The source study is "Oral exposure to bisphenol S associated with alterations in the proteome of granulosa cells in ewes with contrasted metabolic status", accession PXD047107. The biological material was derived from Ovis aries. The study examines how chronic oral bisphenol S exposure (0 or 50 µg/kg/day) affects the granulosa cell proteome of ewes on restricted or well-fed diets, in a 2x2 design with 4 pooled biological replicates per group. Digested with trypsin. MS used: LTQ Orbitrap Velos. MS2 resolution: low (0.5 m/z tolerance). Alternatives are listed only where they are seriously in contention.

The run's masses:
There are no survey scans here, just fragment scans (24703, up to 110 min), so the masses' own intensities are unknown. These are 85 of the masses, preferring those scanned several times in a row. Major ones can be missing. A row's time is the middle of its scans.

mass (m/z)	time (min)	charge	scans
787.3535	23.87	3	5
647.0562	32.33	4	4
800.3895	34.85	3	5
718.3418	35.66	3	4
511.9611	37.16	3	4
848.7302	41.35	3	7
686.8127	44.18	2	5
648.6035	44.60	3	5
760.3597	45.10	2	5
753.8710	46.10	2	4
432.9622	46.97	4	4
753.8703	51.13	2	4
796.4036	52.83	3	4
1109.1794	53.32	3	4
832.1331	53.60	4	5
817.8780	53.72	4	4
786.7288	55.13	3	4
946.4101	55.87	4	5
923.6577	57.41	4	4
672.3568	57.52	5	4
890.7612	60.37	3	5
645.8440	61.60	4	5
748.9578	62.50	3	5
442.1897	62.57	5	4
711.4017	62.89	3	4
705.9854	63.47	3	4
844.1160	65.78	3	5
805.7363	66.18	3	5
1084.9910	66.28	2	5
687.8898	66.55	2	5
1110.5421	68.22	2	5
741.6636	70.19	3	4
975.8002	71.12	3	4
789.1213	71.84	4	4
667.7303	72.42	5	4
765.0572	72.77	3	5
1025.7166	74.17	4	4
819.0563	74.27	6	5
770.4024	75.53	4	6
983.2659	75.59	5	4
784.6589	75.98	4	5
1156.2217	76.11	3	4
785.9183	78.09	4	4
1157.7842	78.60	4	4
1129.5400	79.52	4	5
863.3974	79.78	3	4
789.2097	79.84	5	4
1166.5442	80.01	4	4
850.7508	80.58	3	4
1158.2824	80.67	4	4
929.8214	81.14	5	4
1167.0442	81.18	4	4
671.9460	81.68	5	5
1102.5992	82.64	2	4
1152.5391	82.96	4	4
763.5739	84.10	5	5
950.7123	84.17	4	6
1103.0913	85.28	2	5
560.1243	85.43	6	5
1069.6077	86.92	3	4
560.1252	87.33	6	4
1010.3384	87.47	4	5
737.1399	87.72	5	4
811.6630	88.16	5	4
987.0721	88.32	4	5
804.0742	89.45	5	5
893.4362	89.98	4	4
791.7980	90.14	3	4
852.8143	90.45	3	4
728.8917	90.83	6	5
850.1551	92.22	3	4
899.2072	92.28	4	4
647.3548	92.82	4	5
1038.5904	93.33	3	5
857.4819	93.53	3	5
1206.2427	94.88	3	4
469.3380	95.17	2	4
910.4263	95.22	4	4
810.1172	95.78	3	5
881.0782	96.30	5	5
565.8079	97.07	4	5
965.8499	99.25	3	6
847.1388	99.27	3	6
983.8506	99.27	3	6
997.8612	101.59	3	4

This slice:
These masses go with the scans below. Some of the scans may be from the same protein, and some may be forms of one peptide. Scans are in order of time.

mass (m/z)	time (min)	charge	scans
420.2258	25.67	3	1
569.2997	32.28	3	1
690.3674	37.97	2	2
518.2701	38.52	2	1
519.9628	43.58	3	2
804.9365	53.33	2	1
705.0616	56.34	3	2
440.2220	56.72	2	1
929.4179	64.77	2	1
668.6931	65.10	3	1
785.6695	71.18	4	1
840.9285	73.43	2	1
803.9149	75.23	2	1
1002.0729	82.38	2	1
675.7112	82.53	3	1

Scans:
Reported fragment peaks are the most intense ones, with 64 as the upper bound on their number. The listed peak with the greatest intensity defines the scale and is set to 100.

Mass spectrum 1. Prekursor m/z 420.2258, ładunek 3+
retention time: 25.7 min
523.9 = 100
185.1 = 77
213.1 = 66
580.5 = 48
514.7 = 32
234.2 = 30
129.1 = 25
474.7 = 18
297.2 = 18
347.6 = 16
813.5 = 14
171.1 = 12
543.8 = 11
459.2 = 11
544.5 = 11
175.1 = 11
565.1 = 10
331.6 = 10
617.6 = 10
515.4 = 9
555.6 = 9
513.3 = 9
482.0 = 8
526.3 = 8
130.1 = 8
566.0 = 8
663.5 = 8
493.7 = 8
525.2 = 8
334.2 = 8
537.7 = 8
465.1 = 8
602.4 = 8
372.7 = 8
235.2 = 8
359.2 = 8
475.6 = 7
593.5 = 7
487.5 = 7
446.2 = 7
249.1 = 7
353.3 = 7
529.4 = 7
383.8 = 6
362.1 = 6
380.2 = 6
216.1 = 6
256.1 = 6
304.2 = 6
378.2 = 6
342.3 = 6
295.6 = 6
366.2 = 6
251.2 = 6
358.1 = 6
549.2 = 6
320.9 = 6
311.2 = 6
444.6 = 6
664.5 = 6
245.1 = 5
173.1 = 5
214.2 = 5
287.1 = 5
Peak labels: 234.2 -> y2 | 175.1 -> y3++ | 446.2 -> y4 | 602.4 -> y5 | 359.2 -> y6++ | 459.2 -> y8++ | 523.9 -> y9++ | 580.5 -> y10++ | 213.1 -> b2 | 342.3 -> b3 | 813.5 -> b7 | 513.3 -> b9++ | 129.1 -> y1-H2O | 216.1 -> y2-H2O | 514.7 -> y9-H2O++ | 185.1 -> a2
Proposed sequence: VLESLDRPN(deam)SK, high, 98%

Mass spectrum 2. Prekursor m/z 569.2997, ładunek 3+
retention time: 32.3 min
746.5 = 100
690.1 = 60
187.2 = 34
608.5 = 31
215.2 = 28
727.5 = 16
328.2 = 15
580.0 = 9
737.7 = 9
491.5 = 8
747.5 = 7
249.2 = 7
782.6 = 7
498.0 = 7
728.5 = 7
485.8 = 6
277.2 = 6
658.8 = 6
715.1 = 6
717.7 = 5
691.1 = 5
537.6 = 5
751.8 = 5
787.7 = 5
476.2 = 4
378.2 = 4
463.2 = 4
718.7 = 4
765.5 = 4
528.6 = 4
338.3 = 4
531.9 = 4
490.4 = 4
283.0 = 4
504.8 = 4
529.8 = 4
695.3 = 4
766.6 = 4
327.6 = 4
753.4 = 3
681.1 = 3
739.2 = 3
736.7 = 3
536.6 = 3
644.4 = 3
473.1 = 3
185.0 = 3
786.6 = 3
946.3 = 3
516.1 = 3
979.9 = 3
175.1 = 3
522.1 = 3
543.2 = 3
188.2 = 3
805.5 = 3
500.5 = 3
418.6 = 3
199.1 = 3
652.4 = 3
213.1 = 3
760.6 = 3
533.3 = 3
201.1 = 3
Peak labels: 175.1 -> y1 | 543.2 -> y5 | 727.5 -> y7 | 485.8 -> y9++ | 580.0 -> y11++ | 608.5 -> y12++ | 690.1 -> y13++ | 746.5 -> y14++ | 215.2 -> b2 | 328.2 -> b3 | 491.5 -> b4 | 737.7 -> y14-H2O++ | 187.2 -> a2 | 728.5 -> y7 iso1
Proposed sequence: TIIYGTSSRPSGVPDR, high, 99%

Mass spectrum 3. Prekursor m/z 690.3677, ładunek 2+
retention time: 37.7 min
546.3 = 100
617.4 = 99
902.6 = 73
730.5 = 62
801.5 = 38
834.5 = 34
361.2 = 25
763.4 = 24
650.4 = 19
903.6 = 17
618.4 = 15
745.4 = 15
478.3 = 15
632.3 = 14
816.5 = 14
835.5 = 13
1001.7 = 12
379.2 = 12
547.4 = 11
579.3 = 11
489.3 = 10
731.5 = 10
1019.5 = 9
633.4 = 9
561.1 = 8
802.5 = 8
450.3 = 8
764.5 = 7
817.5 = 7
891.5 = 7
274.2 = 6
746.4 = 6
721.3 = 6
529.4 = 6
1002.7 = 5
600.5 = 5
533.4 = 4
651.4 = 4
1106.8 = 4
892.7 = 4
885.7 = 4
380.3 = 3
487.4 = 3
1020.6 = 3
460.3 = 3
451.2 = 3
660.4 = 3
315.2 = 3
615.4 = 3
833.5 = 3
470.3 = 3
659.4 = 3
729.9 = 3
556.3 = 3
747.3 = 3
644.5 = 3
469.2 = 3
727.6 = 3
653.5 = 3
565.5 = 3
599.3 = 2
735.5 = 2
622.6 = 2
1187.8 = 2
Peak labels: 274.2 -> y2 | 489.3 -> y4 | 546.3 -> y5 | 617.4 -> y6 | 730.5 -> y7 | 801.5 -> y8 | 902.6 -> y9 | 1001.7 -> y10 | 565.5 -> y11++ | 379.2 -> b3 | 478.3 -> b4 | 579.3 -> b5 | 650.4 -> b6 | 763.4 -> b7 | 834.5 -> b8 | 891.5 -> b9 | 1019.5 -> b10 | 529.4 -> y5-NH3 | 599.3 -> y6-H2O | 460.3 -> b4-H2O | 632.3 -> b6-H2O | 745.4 -> b7-H2O | 816.5 -> b8-H2O | 1187.8 -> b12-H2O | 450.3 -> a4 | 735.5 -> a7 | 361.2 -> b3-H2O or y3 | 380.3 -> b3 iso1 | 547.4 -> y5 iso1 | 618.4 -> y6 iso1 | 651.4 -> b6 iso1 | 731.5 -> y7 iso1 | 764.5 -> b7 iso1 | 802.5 -> y8 iso1 | 835.5 -> b8 iso1 | 903.6 -> y9 iso1 | 1002.7 -> y10 iso1 | 1020.6 -> b10 iso1
Proposed sequence: YSQVTAIAGQSVR, high, 99%

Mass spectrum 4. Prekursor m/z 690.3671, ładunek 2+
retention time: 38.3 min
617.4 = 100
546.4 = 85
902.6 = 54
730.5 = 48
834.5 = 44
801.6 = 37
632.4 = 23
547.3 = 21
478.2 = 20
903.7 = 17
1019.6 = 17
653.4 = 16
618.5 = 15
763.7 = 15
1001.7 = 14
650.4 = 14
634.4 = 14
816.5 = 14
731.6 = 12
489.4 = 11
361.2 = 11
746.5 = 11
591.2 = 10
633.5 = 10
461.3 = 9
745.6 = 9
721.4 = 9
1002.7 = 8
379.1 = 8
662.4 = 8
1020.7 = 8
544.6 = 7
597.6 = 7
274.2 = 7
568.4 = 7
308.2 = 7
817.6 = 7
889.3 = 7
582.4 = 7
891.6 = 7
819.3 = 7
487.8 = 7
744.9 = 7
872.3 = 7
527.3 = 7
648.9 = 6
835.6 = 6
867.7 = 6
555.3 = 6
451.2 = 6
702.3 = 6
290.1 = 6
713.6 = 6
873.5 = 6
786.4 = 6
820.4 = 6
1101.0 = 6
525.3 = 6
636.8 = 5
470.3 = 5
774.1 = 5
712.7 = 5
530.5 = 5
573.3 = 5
Same precursor as scan 3. The peaks in common include that scan's y2, y4, y5, y6, y7, y8, y9 and y10.
Peak labels: 274.2 -> y2 | 489.4 -> y4 | 546.4 -> y5 | 617.4 -> y6 | 730.5 -> y7 | 801.6 -> y8 | 902.6 -> y9 | 1001.7 -> y10 | 478.2 -> b4 | 650.4 -> b6 | 834.5 -> b8 | 891.6 -> b9 | 1019.6 -> b10 | 461.3 -> b4-NH3 | 632.4 -> b6-H2O | 746.5 -> b7-NH3 | 816.5 -> b8-H2O | 873.5 -> b9-H2O | 361.2 -> b3-H2O or y3 | 547.3 -> y5 iso1 | 618.5 -> y6 iso1 | 633.5 -> b6-H2O iso1 | 731.6 -> y7 iso1 | 835.6 -> b8 iso1 | 903.7 -> y9 iso1 | 1002.7 -> y10 iso1 | 1020.7 -> b10 iso1
Proposed sequence: YSQVTAIAGQSVR, high, 99%

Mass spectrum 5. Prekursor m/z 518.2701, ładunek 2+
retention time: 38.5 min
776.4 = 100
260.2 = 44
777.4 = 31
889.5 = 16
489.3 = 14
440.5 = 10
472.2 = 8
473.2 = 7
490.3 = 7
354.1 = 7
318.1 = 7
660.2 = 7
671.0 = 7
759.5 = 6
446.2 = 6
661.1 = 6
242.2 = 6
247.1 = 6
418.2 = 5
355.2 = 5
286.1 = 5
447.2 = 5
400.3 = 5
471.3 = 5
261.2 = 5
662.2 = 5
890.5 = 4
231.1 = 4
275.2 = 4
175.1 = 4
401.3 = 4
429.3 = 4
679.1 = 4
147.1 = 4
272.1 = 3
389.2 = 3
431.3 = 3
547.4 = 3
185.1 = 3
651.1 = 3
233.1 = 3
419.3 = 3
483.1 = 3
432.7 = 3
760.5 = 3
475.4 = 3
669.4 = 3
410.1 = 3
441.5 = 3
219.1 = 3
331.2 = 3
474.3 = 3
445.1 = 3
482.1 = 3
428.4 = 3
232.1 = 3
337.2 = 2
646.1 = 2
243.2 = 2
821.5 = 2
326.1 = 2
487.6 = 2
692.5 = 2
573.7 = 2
Peak labels: 147.1 -> y1 | 260.2 -> y2 | 489.3 -> y4 | 440.5 -> y7++ | 400.3 -> b3 | 547.4 -> b4 | 776.4 -> b6 | 889.5 -> b7 | 242.2 -> y2-H2O | 471.3 -> y4-H2O | 472.2 -> y4-NH3 | 777.4 -> b6 iso1 | 890.5 -> b7 iso1
Proposed sequence: RGWFNDIK, medium, 80%

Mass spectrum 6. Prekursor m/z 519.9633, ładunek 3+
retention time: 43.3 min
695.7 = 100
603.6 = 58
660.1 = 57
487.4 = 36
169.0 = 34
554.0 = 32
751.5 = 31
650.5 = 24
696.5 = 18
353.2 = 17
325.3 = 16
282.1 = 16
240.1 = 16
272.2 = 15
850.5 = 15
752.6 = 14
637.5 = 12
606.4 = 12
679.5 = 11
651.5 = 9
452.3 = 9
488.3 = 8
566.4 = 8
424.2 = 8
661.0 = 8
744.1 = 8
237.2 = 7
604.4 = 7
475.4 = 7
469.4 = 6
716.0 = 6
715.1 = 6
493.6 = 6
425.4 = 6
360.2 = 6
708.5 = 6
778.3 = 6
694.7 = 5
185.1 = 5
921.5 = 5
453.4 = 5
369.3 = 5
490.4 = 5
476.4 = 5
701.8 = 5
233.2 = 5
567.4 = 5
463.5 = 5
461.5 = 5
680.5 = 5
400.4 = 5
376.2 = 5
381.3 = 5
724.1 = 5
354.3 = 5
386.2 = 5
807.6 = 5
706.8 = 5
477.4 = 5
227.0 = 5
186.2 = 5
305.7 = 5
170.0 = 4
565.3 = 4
Peak labels: 272.2 -> y2 | 400.4 -> y3 | 487.4 -> y4 | 650.5 -> y5 | 751.5 -> y6 | 850.5 -> y7 | 921.5 -> y8 | 554.0 -> y10++ | 603.6 -> y11++ | 660.1 -> y12++ | 695.7 -> y13++ | 744.1 -> y14++ | 169.0 -> b2 | 240.1 -> b3 | 353.2 -> b4 | 452.3 -> b5 | 566.4 -> b6 | 637.5 -> b7 | 708.5 -> b8 | 807.6 -> b9 | 469.4 -> y4-H2O | 325.3 -> a4 | 354.3 -> b4 iso1 | 488.3 -> y4 iso1 | 651.5 -> y5 iso1 | 752.6 -> y6 iso1
Proposed sequence: APALVNAAVTYSKPR, high, 99%

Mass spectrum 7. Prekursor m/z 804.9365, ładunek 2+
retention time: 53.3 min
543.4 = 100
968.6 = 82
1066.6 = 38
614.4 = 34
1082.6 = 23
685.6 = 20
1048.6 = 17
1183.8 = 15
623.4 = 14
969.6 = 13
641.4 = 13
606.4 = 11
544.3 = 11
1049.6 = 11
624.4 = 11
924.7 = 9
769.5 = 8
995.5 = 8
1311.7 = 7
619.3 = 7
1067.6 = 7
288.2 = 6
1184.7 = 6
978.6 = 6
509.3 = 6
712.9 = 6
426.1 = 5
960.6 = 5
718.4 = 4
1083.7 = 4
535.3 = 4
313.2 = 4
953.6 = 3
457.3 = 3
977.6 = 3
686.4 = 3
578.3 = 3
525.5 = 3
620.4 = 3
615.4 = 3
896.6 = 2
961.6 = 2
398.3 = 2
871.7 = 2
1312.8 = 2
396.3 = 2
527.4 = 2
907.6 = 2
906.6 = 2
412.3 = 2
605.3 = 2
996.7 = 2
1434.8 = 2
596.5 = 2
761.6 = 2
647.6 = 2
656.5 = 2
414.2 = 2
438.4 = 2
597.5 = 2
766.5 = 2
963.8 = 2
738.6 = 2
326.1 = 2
Peak labels: 288.2 -> y2 | 543.4 -> y5 | 614.4 -> y6 | 685.6 -> y7 | 968.6 -> y10 | 1082.6 -> y11 | 1183.8 -> y12 | 1311.7 -> y14 | 712.9 -> y15++ | 769.5 -> y16++ | 527.4 -> b6 | 641.4 -> b7 | 924.7 -> b10 | 995.5 -> b11 | 1066.6 -> b12 | 1434.8 -> b16 | 596.5 -> y6-H2O | 509.3 -> b6-H2O | 623.4 -> b7-H2O | 906.6 -> b10-H2O | 907.6 -> b10-NH3 | 977.6 -> b11-H2O | 978.6 -> b11-NH3 | 1048.6 -> b12-H2O | 398.3 -> a5 | 896.6 -> a10 | 544.3 -> y5 iso1 | 615.4 -> y6 iso1 | 686.4 -> y7 iso1 | 969.6 -> y10 iso1 | 1067.6 -> b12 iso1 | 1083.7 -> y11 iso1 | 1184.7 -> y12 iso1 | 1312.8 -> y14 iso1
Proposed sequence: ALIGATNPADAAPGTIR, high, 99%

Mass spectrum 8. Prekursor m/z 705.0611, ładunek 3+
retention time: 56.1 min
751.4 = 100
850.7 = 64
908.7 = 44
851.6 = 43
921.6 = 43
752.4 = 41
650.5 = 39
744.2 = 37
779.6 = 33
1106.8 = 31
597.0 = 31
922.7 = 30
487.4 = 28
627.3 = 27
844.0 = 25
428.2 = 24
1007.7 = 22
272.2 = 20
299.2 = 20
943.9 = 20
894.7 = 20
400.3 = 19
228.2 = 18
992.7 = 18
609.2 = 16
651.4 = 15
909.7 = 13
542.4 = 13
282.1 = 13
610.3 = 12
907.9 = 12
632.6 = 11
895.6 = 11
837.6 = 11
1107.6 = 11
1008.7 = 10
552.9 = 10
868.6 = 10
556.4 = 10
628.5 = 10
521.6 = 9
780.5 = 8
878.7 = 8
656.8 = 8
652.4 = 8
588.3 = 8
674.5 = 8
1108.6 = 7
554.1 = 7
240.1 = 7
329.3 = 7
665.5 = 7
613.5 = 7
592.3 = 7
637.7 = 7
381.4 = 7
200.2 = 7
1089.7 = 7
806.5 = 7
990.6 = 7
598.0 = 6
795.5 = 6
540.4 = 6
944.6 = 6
Against scan 6, the neutral mass is about 555.29 Da heavier. The peaks in common include that scan's y2, y3, y4, y5, y6, y7, y8 and y14++. Shifted by that mass: scan 6's b3 to 795.5 (b8 here), b5 to 1007.7 (b10 here).
Peak labels: 272.2 -> y2 | 400.3 -> y3 | 487.4 -> y4 | 650.5 -> y5 | 751.4 -> y6 | 850.7 -> y7 | 921.6 -> y8 | 992.7 -> y9 | 1106.8 -> y10 | 744.2 -> y14++ | 779.6 -> y15++ | 844.0 -> y16++ | 907.9 -> y17++ | 943.9 -> y18++ | 228.2 -> b2 | 299.2 -> b3 | 428.2 -> b4 | 556.4 -> b5 | 627.3 -> b6 | 795.5 -> b8 | 1007.7 -> b10 | 597.0 -> b12++ | 632.6 -> b13++ | 282.1 -> b3-NH3 | 990.6 -> b10-NH3 | 200.2 -> a2 | 628.5 -> b6 iso1 | 651.4 -> y5 iso1 | 752.4 -> y6 iso1 | 851.6 -> y7 iso1 | 922.7 -> y8 iso1 | 1008.7 -> b10 iso1 | 1107.6 -> y10 iso1
Proposed sequence: NLAEKAPALVNAAVTYSKPR, high, 99%

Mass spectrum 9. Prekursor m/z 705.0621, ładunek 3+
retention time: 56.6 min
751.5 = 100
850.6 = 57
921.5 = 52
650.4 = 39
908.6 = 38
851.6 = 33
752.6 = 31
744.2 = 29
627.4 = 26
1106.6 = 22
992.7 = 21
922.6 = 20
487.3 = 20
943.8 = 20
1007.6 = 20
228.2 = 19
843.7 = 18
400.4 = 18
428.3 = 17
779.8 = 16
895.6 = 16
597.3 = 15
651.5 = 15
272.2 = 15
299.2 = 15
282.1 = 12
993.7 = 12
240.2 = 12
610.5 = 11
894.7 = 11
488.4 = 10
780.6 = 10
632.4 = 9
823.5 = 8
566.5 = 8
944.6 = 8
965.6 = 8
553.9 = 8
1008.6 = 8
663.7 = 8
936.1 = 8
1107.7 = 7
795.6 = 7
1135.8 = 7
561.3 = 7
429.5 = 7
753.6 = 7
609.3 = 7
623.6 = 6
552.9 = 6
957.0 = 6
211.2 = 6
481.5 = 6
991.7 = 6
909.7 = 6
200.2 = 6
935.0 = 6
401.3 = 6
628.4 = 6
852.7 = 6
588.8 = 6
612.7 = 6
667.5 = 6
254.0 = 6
The same precursor as scan 8 and at about the same time. The peaks in common include scan 8's y7, y8, y9, y10, y14++, y15++, y16++ and y18++.
Peak labels: 272.2 -> y2 | 400.4 -> y3 | 487.3 -> y4 | 650.4 -> y5 | 751.5 -> y6 | 850.6 -> y7 | 921.5 -> y8 | 992.7 -> y9 | 1106.6 -> y10 | 553.9 -> y10++ | 744.2 -> y14++ | 779.8 -> y15++ | 843.7 -> y16++ | 943.8 -> y18++ | 228.2 -> b2 | 299.2 -> b3 | 428.3 -> b4 | 627.4 -> b6 | 795.6 -> b8 | 908.6 -> b9 | 1007.6 -> b10 | 561.3 -> b11++ | 597.3 -> b12++ | 211.2 -> b2-NH3 | 282.1 -> b3-NH3 | 200.2 -> a2 | 632.4 -> b13++ or y5-H2O | 401.3 -> y3 iso1 | 628.4 -> b6 iso1 | 651.5 -> y5 iso1 | 752.6 -> y6 iso1 | 851.6 -> y7 iso1 | 909.7 -> b9 iso1 | 922.6 -> y8 iso1 | 993.7 -> y9 iso1 | 1008.6 -> b10 iso1 | 1107.7 -> y10 iso1
Proposed sequence: NLAEKAPALVNAAVTYSKPR, high, 99%

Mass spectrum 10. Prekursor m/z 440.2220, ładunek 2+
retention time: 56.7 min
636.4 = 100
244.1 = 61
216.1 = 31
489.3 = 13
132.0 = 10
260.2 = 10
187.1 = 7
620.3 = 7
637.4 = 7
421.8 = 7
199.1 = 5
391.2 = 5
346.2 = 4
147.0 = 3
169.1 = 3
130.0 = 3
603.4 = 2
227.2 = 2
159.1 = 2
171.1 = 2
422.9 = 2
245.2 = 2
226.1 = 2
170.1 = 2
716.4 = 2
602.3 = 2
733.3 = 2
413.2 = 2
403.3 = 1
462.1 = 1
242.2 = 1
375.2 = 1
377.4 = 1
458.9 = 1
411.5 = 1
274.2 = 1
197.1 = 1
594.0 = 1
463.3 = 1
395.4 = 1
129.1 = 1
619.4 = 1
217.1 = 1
Peak labels: 147.0 -> y1 | 260.2 -> y2 | 489.3 -> y4 | 636.4 -> y5 | 244.1 -> b2 | 391.2 -> b3 | 620.3 -> b5 | 130.0 -> y1-NH3 | 226.1 -> b2-H2O | 603.4 -> b5-NH3 | 216.1 -> a2 | 159.1 -> imm W | 637.4 -> y5 iso1
Proposed sequence: GWFNDIK, high, 99%

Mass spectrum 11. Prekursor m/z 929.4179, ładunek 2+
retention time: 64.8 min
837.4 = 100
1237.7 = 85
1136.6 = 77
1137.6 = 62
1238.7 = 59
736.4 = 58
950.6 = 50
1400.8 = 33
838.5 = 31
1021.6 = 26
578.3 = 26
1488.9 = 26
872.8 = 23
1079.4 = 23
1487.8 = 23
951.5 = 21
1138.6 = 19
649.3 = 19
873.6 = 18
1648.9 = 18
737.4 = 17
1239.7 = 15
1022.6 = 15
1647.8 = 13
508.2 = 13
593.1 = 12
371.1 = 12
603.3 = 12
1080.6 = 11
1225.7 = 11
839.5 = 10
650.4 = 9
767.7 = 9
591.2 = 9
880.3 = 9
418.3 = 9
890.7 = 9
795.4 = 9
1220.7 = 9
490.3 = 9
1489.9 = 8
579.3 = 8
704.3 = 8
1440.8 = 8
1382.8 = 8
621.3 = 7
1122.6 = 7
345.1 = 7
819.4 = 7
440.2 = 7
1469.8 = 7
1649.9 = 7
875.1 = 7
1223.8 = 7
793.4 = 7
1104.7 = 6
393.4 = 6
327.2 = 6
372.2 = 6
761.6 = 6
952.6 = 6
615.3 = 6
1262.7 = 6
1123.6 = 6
Peak labels: 418.3 -> y3 | 578.3 -> y4 | 649.3 -> y5 | 736.4 -> y6 | 837.4 -> y7 | 950.6 -> y8 | 1079.4 -> y9 | 1136.6 -> y10 | 1237.7 -> y11 | 1400.8 -> y12 | 1487.8 -> y13 | 1647.8 -> y14 | 371.1 -> b3 | 621.3 -> b5 | 1021.6 -> b9 | 1122.6 -> b10 | 1440.8 -> b13 | 819.4 -> y7-H2O | 1382.8 -> y12-H2O | 1469.8 -> y13-H2O | 440.2 -> b4-H2O | 603.3 -> b5-H2O | 704.3 -> b6-H2O | 761.6 -> b7-H2O | 1104.7 -> b10-H2O | 1262.7 -> b12-H2O | 579.3 -> y4 iso1 | 650.4 -> y5 iso1 | 737.4 -> y6 iso1 | 838.5 -> y7 iso1 | 951.5 -> y8 iso1 | 1022.6 -> b9 iso1 | 1080.6 -> y9 iso1 | 1123.6 -> b10 iso1 | 1137.6 -> y10 iso1 | 1238.7 -> y11 iso1 | 1488.9 -> y13 iso1
Proposed sequence: LPC(cam)SYTGEITSAC(cam)WGR, high, 99%

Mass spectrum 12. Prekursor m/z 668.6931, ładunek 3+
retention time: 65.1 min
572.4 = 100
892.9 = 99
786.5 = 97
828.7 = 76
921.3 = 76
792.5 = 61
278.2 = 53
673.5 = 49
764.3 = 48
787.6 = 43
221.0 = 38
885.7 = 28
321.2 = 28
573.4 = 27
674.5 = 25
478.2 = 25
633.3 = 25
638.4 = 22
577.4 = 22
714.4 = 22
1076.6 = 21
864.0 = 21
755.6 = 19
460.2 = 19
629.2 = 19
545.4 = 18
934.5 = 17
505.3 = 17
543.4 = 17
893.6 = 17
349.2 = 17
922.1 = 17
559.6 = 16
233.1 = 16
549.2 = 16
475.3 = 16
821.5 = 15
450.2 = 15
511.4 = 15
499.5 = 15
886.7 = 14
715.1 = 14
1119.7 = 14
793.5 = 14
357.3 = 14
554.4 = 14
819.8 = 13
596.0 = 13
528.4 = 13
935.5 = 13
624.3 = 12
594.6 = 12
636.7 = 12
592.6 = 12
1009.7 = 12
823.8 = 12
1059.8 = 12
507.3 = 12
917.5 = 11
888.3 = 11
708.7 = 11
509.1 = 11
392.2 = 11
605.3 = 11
Peak labels: 475.3 -> y4 | 572.4 -> y5 | 673.5 -> y6 | 786.5 -> y7 | 885.7 -> y8 | 507.3 -> y9++ | 592.6 -> y11++ | 714.4 -> y13++ | 764.3 -> y14++ | 828.7 -> y15++ | 864.0 -> y16++ | 892.9 -> y17++ | 921.3 -> y18++ | 278.2 -> b3 | 349.2 -> b4 | 478.2 -> b5 | 577.4 -> b6 | 821.5 -> b8 | 934.5 -> b9 | 554.4 -> y5-H2O | 321.2 -> a4 | 450.2 -> a5 | 573.4 -> y5 iso1 | 674.5 -> y6 iso1 | 787.6 -> y7 iso1 | 886.7 -> y8 iso1 | 935.5 -> b9 iso1
Proposed sequence: YGGAEVDELGKVLTPTQVK, high, 99%

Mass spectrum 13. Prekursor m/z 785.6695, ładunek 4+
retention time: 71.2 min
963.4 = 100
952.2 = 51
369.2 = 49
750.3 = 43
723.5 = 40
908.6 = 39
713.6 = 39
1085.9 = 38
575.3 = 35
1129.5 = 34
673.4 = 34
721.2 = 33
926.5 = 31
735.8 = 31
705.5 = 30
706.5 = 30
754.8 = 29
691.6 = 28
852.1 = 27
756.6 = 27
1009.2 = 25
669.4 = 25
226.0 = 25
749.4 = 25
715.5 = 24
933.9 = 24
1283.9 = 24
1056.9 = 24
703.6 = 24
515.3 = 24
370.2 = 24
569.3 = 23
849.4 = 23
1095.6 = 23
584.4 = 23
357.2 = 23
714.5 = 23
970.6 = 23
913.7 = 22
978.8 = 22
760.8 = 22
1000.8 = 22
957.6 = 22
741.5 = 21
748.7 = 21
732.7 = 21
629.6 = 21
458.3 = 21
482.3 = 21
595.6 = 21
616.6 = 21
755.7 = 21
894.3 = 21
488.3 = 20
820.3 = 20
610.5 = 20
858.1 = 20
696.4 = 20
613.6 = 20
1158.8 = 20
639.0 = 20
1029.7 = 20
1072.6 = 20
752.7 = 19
Peak labels: 584.4 -> y5 | 721.2 -> y6 | 849.4 -> y7 | 616.6 -> y10++ | 723.5 -> y12++ | 852.1 -> y14++ | 908.6 -> y15++ | 952.2 -> y16++ | 705.5 -> y18+++ | 1085.9 -> y19++ | 1129.5 -> y20++ | 858.1 -> y22+++ | 369.2 -> b3 | 482.3 -> b4 | 569.3 -> b5 | 970.6 -> b8 | 357.2 -> y3-NH3 | 226.0 -> a2 | 669.4 -> a6
Proposed sequence: (cam)-PVDLSKWSGPLSLQEVDERPQHPLQVK, medium, 70%

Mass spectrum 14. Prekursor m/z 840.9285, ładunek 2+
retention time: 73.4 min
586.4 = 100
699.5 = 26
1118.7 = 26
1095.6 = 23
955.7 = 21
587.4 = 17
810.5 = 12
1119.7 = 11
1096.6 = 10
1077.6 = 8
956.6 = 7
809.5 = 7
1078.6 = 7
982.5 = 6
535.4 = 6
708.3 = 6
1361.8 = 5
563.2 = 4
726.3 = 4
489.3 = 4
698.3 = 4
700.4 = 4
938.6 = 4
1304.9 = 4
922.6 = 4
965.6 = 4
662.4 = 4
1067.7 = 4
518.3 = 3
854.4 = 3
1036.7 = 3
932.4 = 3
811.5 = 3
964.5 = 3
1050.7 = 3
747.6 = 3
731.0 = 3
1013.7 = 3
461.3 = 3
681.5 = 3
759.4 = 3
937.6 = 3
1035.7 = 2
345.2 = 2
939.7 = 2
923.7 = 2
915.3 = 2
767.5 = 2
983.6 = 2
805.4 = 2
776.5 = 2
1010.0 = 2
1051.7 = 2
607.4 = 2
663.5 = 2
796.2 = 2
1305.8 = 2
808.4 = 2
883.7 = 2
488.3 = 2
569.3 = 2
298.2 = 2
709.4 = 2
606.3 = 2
Peak labels: 345.2 -> y3 | 489.3 -> y5 | 586.4 -> y6 | 699.5 -> y7 | 955.7 -> y9 | 1118.7 -> y10 | 1304.9 -> y11 | 1361.8 -> y12 | 731.0 -> y13++ | 759.4 -> y14++ | 563.2 -> b5 | 726.3 -> b6 | 854.4 -> b7 | 982.5 -> b8 | 1095.6 -> b9 | 569.3 -> y6-NH3 | 809.5 -> y8-H2O | 810.5 -> y8-NH3 | 937.6 -> y9-H2O | 938.6 -> y9-NH3 | 708.3 -> b6-H2O | 964.5 -> b8-H2O | 965.6 -> b8-NH3 | 1077.6 -> b9-H2O | 535.4 -> a5 | 698.3 -> a6 | 587.4 -> y6 iso1 | 700.4 -> y7 iso1 | 811.5 -> y8-NH3 iso1 | 939.7 -> y9-NH3 iso1 | 956.6 -> y9 iso1 | 983.6 -> b8 iso1 | 1096.6 -> b9 iso1 | 1119.7 -> y10 iso1 | 1305.8 -> y11 iso1
Proposed sequence: YGVGWYQQLPGSGLR, high, 99%

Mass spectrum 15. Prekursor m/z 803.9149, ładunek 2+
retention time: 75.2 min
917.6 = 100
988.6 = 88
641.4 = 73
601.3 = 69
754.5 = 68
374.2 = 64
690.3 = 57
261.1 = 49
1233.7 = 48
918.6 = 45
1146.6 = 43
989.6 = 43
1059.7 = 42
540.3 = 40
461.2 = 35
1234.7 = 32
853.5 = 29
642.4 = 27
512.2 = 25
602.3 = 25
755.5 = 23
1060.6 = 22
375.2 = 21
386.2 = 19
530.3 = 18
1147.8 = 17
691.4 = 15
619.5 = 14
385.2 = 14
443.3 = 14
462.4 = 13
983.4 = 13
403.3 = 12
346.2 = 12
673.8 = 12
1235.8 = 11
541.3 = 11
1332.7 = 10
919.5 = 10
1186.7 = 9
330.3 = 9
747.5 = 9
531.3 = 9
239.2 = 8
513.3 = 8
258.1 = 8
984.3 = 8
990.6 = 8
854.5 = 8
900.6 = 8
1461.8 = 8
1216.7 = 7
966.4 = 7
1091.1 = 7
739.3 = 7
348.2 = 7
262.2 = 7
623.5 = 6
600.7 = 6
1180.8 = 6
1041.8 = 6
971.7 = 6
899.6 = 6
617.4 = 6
Peak labels: 403.3 -> y3 | 540.3 -> y4 | 641.4 -> y5 | 754.5 -> y6 | 917.6 -> y7 | 988.6 -> y8 | 1059.7 -> y9 | 1146.6 -> y10 | 1233.7 -> y11 | 617.4 -> y11++ | 747.5 -> y13++ | 261.1 -> b2 | 374.2 -> b3 | 461.2 -> b4 | 619.5 -> b6 | 690.3 -> b7 | 853.5 -> b8 | 966.4 -> b9 | 1332.7 -> b12 | 258.1 -> y2-NH3 | 385.2 -> y3-H2O | 386.2 -> y3-NH3 | 899.6 -> y7-H2O | 900.6 -> y7-NH3 | 971.7 -> y8-NH3 | 1216.7 -> y11-NH3 | 443.3 -> b4-H2O | 530.3 -> b5-H2O | 601.3 -> b6-H2O | 1186.7 -> b11-H2O | 346.2 -> a3 | 375.2 -> b3 iso1 | 462.4 -> b4 iso1 | 541.3 -> y4 iso1 | 602.3 -> b6-H2O iso1 | 642.4 -> y5 iso1 | 691.4 -> b7 iso1 | 755.5 -> y6 iso1 | 854.5 -> b8 iso1 | 918.6 -> y7 iso1 | 989.6 -> y8 iso1 | 1060.6 -> y9 iso1 | 1147.8 -> y10 iso1 | 1234.7 -> y11 iso1
Proposed sequence: (ac)-AFLSSAAYLTHQQK, high, 99%

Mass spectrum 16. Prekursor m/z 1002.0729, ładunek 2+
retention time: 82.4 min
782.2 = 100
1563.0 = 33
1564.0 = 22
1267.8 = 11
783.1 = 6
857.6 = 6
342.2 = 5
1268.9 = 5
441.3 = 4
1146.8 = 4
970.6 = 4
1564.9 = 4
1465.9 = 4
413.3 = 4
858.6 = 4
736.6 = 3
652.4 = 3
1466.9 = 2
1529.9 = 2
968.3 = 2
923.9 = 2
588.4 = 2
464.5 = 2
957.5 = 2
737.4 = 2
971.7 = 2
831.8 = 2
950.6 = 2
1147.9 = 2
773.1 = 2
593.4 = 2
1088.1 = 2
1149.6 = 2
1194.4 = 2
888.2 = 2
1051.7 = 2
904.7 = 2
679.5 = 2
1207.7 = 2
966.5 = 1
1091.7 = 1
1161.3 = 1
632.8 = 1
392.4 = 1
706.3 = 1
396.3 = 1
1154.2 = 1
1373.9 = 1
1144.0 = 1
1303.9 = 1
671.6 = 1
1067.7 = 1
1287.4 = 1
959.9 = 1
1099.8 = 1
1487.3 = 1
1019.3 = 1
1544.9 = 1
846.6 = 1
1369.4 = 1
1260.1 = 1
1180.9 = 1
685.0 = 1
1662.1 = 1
Peak labels: 588.4 -> y5 | 857.6 -> y8 | 970.6 -> y9 | 1267.8 -> y12 | 1465.9 -> y14 | 1563.0 -> y15 | 782.2 -> y15++ | 831.8 -> y16++ | 342.2 -> b3 | 441.3 -> b4 | 736.6 -> b7 | 1146.8 -> b11 | 413.3 -> a4 | 858.6 -> y8 iso1 | 971.7 -> y9 iso1 | 1147.9 -> b11 iso1 | 1268.9 -> y12 iso1 | 1466.9 -> y14 iso1 | 1564.0 -> y15 iso1
Proposed sequence: VELVPPTPAEIPTAIQSLK, high, 99%

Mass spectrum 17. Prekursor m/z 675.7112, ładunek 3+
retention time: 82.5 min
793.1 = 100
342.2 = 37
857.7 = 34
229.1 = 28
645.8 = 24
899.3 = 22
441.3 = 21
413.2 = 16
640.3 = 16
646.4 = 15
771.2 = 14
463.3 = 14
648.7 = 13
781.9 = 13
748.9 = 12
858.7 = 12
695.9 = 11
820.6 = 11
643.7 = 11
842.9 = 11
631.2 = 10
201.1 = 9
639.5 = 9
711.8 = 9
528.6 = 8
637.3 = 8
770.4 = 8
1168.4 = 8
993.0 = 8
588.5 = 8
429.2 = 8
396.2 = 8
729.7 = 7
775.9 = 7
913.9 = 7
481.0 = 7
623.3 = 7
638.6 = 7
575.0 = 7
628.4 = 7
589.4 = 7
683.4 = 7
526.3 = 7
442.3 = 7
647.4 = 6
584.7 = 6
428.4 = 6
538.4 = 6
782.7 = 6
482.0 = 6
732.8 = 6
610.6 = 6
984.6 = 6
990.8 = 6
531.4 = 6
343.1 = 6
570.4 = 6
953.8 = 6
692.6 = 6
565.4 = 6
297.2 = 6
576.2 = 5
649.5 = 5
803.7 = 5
Peak labels: 857.7 -> y8 | 645.8 -> y12++ | 695.9 -> y13++ | 793.1 -> y15++ | 842.9 -> y16++ | 899.3 -> y17++ | 229.1 -> b2 | 342.2 -> b3 | 441.3 -> b4 | 538.4 -> b5 | 775.9 -> b15++ | 570.4 -> y5-H2O | 201.1 -> a2 | 413.2 -> a4 | 442.3 -> b4 iso1 | 858.7 -> y8 iso1
Proposed sequence: VELVPPTPAEIPTAIQSLK and a sodium ion in place of a proton (+21.982 Da), position not fixed by the fragments, low, 40%

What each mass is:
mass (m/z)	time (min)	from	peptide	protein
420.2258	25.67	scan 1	VLESLDRPN(deam)SK	BRI3BP
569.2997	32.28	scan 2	TIIYGTSSRPSGVPDR	Ig-like domain-containing protein (A0A835ZZR0)
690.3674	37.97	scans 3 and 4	YSQVTAIAGQSVR	Uncharacterized protein (A0AC11CB51)
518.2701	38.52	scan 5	RGWFNDIK (uncertain)	Uncharacterized protein (A0AC11CB51), if the peptide is right
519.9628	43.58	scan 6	APALVNAAVTYSKPR	Histone-lysine N-methyltransferase (A0A836CVW4)
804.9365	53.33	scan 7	ALIGATNPADAAPGTIR	NME3
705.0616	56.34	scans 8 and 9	NLAEKAPALVNAAVTYSKPR	Histone-lysine N-methyltransferase (A0A836CVW4)
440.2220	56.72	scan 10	GWFNDIK	Uncharacterized protein (A0AC11CB51)
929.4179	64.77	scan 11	LPC(cam)SYTGEITSAC(cam)WGR	Uncharacterized protein (A0AC11CB51)
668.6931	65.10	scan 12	YGGAEVDELGKVLTPTQVK	PEBP1
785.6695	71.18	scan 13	(cam)-PVDLSKWSGPLSLQEVDERPQHPLQVK (uncertain)	PEBP1, if the peptide is right
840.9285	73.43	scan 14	YGVGWYQQLPGSGLR	a variant or close relative of Ig-like domain-containing protein (A0A835ZZR0)
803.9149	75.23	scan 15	(ac)-AFLSSAAYLTHQQK	NDUFB9
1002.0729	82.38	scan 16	VELVPPTPAEIPTAIQSLK	Histone-lysine N-methyltransferase (A0A836CVW4)
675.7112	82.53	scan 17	VELVPPTPAEIPTAIQSLK with a sodium ion in place of a proton (+21.982 Da); the site is not settled (only a guess)	Histone-lysine N-methyltransferase (A0A836CVW4), if the peptide is right

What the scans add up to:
- Scans 2 and 14: 2 peptides of Ig-like domain-containing protein (JEQ12_007500, A0A835ZZR0) or of its close relatives.
- Scans 3, 4, 10 and 11: 3 peptides of Uncharacterized protein (A0AC11CB51). These scans cover residues 21-49 and 111-117 of its 132 residues. Scan 5 may belong here too.
- Scans 6, 8, 9 and 16: 3 peptides of Histone-lysine N-methyltransferase (JEQ12_005972, A0A836CVW4). These scans cover residues 7-26 and 36-54 of its 3958 residues. Scan 17 may belong here too.